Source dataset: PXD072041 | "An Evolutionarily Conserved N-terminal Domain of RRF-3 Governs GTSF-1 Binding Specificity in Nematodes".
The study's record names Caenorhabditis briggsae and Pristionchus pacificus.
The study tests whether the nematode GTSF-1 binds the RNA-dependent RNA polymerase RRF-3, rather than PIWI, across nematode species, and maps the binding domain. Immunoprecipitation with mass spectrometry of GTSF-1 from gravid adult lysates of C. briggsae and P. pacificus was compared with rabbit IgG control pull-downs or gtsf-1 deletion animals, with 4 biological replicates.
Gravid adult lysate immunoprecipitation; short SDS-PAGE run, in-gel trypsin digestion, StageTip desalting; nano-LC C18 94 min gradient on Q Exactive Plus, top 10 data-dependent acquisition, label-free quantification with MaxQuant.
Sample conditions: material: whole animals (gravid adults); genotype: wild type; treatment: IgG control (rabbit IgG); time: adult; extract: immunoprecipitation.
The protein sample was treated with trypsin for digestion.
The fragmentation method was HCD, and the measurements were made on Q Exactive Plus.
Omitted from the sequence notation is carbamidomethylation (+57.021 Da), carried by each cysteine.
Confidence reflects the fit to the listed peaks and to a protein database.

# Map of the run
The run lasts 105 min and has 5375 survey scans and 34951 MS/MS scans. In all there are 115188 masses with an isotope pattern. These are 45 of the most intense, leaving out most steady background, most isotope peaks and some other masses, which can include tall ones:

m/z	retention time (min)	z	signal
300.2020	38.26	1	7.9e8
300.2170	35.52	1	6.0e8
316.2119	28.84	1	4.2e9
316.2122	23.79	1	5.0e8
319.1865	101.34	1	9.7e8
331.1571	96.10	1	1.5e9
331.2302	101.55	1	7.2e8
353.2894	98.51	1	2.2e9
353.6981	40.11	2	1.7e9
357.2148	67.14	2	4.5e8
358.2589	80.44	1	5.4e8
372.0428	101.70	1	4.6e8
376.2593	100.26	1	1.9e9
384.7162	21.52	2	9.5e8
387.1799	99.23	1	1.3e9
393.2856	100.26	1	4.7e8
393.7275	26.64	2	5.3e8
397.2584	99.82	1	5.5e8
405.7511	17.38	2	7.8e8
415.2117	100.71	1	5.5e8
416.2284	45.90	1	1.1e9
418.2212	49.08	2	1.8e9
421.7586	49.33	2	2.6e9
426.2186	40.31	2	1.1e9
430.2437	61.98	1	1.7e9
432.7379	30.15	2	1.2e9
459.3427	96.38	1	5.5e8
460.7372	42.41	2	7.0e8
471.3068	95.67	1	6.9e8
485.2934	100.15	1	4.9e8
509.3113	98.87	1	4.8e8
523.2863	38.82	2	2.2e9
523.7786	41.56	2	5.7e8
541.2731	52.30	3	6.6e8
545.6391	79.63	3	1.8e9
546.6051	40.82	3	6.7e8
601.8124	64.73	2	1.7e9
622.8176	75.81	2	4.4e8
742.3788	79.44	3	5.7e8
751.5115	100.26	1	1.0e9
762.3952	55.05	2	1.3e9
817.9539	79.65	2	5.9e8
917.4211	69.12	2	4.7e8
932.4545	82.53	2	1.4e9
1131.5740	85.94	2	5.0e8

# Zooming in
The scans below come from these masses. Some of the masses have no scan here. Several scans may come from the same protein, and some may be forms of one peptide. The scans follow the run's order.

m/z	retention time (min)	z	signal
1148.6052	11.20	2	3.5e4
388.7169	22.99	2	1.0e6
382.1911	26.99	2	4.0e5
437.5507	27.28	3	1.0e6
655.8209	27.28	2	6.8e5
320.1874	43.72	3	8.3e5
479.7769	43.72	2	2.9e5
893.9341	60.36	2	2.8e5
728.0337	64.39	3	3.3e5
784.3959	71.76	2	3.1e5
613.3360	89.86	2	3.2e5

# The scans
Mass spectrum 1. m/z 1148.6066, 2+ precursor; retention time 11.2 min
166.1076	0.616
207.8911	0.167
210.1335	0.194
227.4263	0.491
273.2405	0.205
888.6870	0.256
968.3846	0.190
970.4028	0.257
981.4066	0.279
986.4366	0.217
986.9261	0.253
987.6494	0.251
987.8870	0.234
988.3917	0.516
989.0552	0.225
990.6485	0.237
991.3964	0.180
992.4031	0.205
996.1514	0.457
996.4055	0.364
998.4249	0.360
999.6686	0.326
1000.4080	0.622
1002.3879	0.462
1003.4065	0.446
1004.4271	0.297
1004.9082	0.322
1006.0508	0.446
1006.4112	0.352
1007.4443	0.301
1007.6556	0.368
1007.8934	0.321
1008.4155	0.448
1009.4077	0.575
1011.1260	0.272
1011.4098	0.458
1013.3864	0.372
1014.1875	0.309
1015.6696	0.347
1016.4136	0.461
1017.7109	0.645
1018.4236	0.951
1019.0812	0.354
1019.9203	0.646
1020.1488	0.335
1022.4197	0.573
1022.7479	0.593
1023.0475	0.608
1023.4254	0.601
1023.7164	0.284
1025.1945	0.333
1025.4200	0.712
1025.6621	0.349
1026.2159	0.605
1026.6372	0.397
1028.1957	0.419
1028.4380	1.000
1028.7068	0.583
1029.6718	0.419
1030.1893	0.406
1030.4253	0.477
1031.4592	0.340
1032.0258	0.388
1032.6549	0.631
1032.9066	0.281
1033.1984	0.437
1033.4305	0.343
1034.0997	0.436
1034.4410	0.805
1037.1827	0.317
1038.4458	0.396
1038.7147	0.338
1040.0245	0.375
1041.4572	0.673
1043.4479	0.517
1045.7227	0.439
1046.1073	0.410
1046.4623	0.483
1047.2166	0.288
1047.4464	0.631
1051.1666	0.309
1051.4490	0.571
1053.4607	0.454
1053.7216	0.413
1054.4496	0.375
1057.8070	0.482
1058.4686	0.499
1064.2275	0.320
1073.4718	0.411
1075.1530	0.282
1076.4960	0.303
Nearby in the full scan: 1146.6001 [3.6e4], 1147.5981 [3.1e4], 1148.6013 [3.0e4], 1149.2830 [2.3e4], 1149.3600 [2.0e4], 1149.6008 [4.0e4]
Top hit: unassigned

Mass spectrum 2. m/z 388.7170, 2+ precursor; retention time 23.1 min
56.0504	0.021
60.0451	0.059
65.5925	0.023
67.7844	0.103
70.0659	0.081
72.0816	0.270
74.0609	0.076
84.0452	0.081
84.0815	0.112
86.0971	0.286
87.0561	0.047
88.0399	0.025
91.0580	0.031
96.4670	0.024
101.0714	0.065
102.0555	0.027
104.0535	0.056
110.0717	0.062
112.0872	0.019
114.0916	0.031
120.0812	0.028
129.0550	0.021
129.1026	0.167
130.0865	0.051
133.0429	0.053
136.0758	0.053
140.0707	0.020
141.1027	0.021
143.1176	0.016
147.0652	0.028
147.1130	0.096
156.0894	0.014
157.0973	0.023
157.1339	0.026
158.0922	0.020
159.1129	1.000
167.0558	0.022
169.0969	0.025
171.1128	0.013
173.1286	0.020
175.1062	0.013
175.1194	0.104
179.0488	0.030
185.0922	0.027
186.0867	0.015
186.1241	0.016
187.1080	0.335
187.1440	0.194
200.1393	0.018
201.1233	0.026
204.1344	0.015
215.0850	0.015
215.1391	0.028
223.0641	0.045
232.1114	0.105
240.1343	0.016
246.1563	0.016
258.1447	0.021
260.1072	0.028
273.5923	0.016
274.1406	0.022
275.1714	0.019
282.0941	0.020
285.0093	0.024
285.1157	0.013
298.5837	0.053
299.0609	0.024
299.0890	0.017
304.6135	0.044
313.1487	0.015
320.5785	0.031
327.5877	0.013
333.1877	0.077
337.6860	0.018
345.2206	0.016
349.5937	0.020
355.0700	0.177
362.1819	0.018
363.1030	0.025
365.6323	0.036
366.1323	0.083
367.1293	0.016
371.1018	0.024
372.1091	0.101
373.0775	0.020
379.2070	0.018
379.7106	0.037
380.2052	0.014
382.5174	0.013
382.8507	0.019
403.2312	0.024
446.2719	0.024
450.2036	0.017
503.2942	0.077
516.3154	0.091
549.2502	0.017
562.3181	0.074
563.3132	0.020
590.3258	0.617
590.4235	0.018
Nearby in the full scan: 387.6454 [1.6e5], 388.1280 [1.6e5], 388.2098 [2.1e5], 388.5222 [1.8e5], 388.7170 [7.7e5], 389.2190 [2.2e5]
Top hit: SVSGISAR, probability 0.99
Peak labels:
60.0451 → a1
72.0816 → immonium V
86.0971 → immonium L/I
112.0872 → immonium R-NH3
143.1176 → internal-GI-CO
158.0922 → y1-NH3
159.1129 → a2
169.0969 → b2-H2O
171.1128 → internal-GI
173.1286 → internal-IS-CO
175.1194 → y1
187.1080 → b2
201.1233 → internal-IS
240.1343 → internal-SGI-H2O
246.1563 → y2
258.1447 → internal-SGI
274.1406 → b3
313.1487 → b4-H2O
333.1877 → y3
379.7106 → prec-H2O^2
380.2052 → prec-NH3^2
446.2719 → y4
503.2942 → y5
590.3258 → y6

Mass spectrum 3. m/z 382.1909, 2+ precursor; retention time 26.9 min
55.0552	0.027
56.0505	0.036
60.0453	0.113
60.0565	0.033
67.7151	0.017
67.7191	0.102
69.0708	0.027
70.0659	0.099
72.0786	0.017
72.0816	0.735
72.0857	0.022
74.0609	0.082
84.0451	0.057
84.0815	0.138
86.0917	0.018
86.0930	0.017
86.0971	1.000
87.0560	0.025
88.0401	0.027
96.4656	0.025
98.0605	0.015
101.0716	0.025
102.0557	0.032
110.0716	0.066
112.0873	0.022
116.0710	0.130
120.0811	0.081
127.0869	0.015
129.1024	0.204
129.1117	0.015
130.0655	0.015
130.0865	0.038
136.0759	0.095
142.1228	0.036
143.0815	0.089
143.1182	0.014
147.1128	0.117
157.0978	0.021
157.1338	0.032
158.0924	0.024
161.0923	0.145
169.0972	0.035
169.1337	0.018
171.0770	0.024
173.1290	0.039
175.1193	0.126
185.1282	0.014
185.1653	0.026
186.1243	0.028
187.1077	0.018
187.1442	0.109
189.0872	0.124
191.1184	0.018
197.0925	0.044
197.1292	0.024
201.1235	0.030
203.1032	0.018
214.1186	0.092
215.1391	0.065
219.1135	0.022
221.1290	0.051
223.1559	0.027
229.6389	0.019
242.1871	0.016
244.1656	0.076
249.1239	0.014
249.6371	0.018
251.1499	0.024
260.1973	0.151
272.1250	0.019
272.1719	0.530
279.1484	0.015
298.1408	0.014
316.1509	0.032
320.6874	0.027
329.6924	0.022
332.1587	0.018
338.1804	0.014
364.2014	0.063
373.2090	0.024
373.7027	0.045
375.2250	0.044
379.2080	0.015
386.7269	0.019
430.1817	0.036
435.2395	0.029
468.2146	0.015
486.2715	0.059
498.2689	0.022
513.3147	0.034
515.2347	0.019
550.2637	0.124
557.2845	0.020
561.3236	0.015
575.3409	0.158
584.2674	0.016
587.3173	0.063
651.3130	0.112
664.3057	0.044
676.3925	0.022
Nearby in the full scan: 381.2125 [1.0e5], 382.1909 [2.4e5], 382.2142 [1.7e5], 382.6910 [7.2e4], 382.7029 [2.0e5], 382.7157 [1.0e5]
Top hit: unassigned

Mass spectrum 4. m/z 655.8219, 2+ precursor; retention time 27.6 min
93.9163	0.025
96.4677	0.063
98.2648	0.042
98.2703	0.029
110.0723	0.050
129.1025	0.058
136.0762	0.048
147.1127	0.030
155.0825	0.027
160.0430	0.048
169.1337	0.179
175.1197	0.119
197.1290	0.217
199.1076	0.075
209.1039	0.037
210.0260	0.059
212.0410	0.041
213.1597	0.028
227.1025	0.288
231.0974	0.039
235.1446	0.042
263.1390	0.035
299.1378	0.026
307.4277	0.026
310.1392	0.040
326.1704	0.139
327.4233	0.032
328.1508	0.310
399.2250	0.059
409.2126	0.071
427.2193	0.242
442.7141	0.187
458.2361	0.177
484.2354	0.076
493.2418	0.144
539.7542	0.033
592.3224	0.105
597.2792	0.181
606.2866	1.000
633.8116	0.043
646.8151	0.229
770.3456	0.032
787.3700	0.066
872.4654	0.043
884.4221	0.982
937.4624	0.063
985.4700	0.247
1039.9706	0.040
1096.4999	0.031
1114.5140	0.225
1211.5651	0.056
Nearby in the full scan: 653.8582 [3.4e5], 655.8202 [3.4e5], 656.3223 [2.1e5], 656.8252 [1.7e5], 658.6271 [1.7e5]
Top hit: VPETPSNQPGER, probability 0.99
Peak labels:
155.0825 → internal-PG
169.1337 → a2
175.1197 → y1
197.1290 → b2
199.1076 → internal-TP
227.1025 → internal-PE
231.0974 → internal-ET
299.1378 → internal-PSN
310.1392 → internal-PET-H2O
326.1704 → b3
328.1508 → internal-PET
399.2250 → a4
409.2126 → b4-H2O
427.2193 → b4
442.7141 → y8^2
458.2361 → y4
484.2354 → y9-H2O^2
493.2418 → y9^2
597.2792 → y11-H2O^2
606.2866 → y11^2
646.8151 → prec-H2O^2
770.3456 → y7-NH3
787.3700 → y7
884.4221 → y8
985.4700 → y9
1096.4999 → y10-H2O
1114.5140 → y10
1211.5651 → y11

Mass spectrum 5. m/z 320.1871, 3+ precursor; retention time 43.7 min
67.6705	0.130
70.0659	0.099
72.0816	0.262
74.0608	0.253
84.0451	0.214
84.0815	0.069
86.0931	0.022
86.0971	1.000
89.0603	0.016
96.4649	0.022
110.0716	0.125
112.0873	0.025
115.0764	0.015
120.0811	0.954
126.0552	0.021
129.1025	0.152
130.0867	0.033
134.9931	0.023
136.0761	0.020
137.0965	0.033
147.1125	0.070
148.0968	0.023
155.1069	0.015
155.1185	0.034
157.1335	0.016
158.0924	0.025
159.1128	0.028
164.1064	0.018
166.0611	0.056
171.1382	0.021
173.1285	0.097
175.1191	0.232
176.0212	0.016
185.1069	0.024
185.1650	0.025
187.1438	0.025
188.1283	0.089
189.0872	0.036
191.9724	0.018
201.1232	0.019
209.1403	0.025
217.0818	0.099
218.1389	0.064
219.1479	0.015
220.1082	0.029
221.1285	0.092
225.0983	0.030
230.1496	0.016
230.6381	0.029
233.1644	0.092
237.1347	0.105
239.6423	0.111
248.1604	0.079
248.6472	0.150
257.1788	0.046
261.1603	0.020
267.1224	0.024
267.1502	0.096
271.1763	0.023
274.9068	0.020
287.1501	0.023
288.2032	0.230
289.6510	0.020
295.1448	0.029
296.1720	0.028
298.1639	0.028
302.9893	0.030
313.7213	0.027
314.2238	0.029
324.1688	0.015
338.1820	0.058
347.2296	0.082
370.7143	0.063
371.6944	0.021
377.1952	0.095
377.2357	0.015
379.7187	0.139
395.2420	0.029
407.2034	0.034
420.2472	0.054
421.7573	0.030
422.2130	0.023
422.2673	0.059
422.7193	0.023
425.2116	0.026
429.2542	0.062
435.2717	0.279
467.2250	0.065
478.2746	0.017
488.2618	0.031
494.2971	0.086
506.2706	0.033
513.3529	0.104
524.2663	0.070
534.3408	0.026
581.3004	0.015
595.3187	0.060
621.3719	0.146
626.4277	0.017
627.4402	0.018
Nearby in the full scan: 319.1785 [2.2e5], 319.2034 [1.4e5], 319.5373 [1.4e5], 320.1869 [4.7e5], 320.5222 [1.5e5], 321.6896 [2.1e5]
Top hit: TVHSVFLR, probability 0.99
Peak labels:
72.0816 → immonium V
74.0608 → a1
86.0971 → immonium L/I
110.0716 → immonium H
112.0873 → immonium R-NH3
120.0811 → immonium F
158.0924 → y1-NH3
173.1285 → a2
175.1191 → y1
201.1232 → b2
209.1403 → internal-VH-CO
218.1389 → y3^2
225.0983 → internal-HS
233.1644 → internal-FL-CO
237.1347 → internal-VH
261.1603 → internal-FL
271.1763 → y2-NH3
288.2032 → y2
324.1688 → internal-VHS
338.1820 → b3
370.7143 → y6-H2O^2
379.7187 → y6^2
407.2034 → b4-H2O
420.2472 → y7-H2O^2
425.2116 → b4
429.2542 → y7^2
435.2717 → y3
506.2706 → b5-H2O
534.3408 → y4
621.3719 → y5

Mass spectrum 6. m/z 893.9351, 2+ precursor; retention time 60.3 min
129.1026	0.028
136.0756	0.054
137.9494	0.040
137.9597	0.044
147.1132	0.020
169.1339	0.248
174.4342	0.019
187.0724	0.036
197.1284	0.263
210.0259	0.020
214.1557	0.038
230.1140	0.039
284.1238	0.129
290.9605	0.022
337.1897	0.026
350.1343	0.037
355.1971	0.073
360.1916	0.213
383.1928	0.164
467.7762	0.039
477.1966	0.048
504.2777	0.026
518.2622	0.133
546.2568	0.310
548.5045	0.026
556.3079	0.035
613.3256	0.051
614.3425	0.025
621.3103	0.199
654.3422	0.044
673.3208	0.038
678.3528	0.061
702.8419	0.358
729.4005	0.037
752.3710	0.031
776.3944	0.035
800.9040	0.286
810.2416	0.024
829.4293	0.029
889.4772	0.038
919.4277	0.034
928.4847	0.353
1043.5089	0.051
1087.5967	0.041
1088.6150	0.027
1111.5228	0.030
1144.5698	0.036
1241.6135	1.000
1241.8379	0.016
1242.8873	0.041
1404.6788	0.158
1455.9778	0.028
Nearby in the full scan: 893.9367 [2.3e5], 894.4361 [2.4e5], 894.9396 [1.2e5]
Top hit: GEPVYPTDPQAQELSR, probability 0.99
Peak labels:
136.0756 → immonium Y
169.1339 → internal-PV-CO
187.0724 → b2
197.1284 → internal-PV
284.1238 → b3
355.1971 → a4
360.1916 → internal-PVY
383.1928 → b4
477.1966 → internal-YPTD
504.2777 → y4
518.2622 → a5
546.2568 → b5
621.3103 → y11^2
673.3208 → internal-PVYPTD
702.8419 → y12^2
752.3710 → y13^2
800.9040 → y14^2
928.4847 → y8
1043.5089 → y9
1144.5698 → y10
1241.6135 → y11
1404.6788 → y12

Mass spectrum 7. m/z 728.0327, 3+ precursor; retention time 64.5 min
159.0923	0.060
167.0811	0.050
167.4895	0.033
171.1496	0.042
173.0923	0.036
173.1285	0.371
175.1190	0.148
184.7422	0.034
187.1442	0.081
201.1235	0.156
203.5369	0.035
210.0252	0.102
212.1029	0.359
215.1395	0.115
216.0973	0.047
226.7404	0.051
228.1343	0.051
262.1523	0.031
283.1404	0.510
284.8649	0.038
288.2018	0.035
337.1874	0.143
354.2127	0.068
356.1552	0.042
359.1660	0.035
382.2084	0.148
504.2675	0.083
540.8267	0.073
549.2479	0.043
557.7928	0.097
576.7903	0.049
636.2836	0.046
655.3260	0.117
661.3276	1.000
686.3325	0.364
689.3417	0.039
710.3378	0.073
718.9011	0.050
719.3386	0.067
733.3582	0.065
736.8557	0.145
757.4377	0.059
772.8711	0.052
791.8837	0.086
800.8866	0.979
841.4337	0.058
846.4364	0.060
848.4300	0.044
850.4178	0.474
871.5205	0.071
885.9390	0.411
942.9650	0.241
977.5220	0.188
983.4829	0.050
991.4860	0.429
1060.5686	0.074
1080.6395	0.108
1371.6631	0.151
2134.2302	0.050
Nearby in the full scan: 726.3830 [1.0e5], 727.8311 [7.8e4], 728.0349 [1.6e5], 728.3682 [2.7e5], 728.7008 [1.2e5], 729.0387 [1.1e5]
Top hit: SIPNAVGATPCHGYGGNQLIR, probability 0.99
Peak labels:
173.0923 → internal-AT
173.1285 → a2
175.1190 → y1
201.1235 → b2
212.1029 → internal-PN
228.1343 → internal-AVG
283.1404 → internal-PNA
288.2018 → y2
382.2084 → internal-PNAV
557.7928 → y10^2
661.3276 → y19^3
686.3325 → y12^2
736.8557 → y13^2
757.4377 → y7
791.8837 → y15-H2O^2
800.8866 → y15^2
850.4178 → y16^2
885.9390 → y17^2
942.9650 → y18^2
977.5220 → y9
991.4860 → y19^2
1371.6631 → y12

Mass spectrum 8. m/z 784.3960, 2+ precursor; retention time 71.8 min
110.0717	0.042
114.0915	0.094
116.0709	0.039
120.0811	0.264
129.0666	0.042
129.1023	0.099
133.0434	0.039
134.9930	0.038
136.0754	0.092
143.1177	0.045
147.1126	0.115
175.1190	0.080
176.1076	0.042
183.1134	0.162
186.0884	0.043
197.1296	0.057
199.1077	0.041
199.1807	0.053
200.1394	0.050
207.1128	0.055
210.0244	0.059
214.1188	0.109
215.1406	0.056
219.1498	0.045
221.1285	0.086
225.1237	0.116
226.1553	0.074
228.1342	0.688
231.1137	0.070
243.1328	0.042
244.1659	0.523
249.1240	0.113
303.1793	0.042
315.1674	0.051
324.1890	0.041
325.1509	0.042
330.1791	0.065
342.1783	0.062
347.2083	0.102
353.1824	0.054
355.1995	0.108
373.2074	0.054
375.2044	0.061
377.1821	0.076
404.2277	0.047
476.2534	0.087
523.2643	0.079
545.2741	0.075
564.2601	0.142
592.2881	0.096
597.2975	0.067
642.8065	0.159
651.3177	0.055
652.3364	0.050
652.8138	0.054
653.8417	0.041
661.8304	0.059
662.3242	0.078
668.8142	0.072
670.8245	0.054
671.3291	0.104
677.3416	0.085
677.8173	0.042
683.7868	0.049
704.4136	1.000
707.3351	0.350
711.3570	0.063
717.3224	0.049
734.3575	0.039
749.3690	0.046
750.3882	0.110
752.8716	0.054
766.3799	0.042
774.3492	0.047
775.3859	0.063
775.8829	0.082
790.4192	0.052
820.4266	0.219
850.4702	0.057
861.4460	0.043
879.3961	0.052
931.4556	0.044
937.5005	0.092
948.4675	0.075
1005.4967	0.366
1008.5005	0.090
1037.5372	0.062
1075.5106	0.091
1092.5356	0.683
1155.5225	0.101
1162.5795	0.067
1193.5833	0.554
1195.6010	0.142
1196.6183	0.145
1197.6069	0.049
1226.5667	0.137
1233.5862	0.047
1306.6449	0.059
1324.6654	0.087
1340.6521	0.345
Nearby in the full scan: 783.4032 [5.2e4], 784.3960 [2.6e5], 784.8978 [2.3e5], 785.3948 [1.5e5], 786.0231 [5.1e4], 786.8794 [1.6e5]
Top hit: GAVFTSGQLGNYEPK, probability 0.99
Peak labels:
120.0811 → immonium F
129.0666 → b2
129.1023 → y1-H2O
136.0754 → immonium Y
147.1126 → y1
186.0884 → internal-GQ
200.1394 → a3
221.1285 → internal-FT-CO
226.1553 → y2-H2O
228.1342 → b3
231.1137 → internal-FT-H2O
244.1659 → y2
249.1240 → internal-FT
347.2083 → a4
355.1995 → y3-H2O
373.2074 → y3
375.2044 → b4
476.2534 → b5
545.2741 → b6-H2O
597.2975 → y11^2
661.8304 → y12-H2O^2
662.3242 → y12-NH3^2
670.8245 → y12^2
707.3351 → y6
711.3570 → y13-H2O^2
775.3859 → prec-H2O^2
775.8829 → prec-NH3^2
820.4266 → y7
861.4460 → b9
931.4556 → y8-NH3
948.4675 → y8
1005.4967 → y9
1075.5106 → y10-NH3
1092.5356 → y10
1193.5833 → y11
1340.6521 → y12

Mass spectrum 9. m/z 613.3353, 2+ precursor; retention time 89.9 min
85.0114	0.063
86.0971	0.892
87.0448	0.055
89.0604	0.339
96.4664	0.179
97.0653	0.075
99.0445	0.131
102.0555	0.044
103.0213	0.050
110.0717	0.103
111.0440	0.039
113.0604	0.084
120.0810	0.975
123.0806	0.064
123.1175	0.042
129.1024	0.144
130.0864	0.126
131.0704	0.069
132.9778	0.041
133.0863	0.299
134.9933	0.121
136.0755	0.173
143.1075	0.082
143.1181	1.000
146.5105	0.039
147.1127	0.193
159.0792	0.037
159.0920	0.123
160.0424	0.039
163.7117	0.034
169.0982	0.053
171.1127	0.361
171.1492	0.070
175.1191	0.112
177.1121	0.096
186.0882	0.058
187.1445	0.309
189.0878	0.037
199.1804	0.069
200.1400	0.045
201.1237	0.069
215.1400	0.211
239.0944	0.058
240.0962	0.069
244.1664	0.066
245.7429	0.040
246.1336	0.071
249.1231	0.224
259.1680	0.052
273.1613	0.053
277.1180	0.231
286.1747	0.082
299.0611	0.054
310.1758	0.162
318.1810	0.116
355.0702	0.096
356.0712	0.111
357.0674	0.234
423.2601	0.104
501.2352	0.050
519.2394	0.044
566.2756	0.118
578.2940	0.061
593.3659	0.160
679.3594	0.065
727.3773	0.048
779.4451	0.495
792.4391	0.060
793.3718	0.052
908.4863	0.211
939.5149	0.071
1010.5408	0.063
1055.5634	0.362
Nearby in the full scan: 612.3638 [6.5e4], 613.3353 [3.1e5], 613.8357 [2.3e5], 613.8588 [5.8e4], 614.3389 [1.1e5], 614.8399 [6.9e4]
Top hit: GIFEWGLLYK, probability 0.99
Peak labels:
86.0971 → immonium L/I
102.0555 → immonium E
120.0810 → immonium F
129.1024 → y1-H2O
130.0864 → y1-NH3
136.0755 → immonium Y
143.1181 → a2
147.1127 → y1
159.0920 → immonium W
171.1127 → b2
249.1231 → internal-FE-CO
277.1180 → internal-FE
310.1758 → y2
318.1810 → b3
423.2601 → y3
593.3659 → y5
779.4451 → y6
908.4863 → y7
1055.5634 → y8

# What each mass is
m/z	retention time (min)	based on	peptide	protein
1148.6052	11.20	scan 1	not assigned	-
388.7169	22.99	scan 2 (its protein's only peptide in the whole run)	SVSGISAR	ER lumen protein retaining receptor (A0A454XKW7) (rests on one peptide)
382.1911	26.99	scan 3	not assigned	-
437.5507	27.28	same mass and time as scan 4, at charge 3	VPETPSNQPGER	Protein-UDP acetylgalactosaminyltransferase 7 (A0A2A6CSY5)
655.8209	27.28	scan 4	VPETPSNQPGER	Protein-UDP acetylgalactosaminyltransferase 7 (A0A2A6CSY5)
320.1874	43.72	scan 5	TVHSVFLR	Protein-UDP acetylgalactosaminyltransferase 7 (A0A2A6CSY5)
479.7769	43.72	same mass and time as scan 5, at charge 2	TVHSVFLR	Protein-UDP acetylgalactosaminyltransferase 7 (A0A2A6CSY5)
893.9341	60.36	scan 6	GEPVYPTDPQAQELSR	Protein-UDP acetylgalactosaminyltransferase 7 (A0A2A6CSY5)
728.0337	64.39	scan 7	SIPNAVGATPCHGYGGNQLIR	Protein-UDP acetylgalactosaminyltransferase 7 (A0A2A6CSY5)
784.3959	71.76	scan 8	GAVFTSGQLGNYEPK	Protein-UDP acetylgalactosaminyltransferase 7 (A0A2A6CSY5)
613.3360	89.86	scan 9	GIFEWGLLYK	Protein-UDP acetylgalactosaminyltransferase 7 (A0A2A6CSY5)

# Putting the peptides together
- Scans 4, 5, 6, 7, 8 and 9: 6 peptides of Protein-UDP acetylgalactosaminyltransferase 7 (WBGene00103740, A0A2A6CSY5, Pristionchus pacificus). These scans cover residues 86-128, 187-194, 314-323 and 510-530 of its 1309 residues.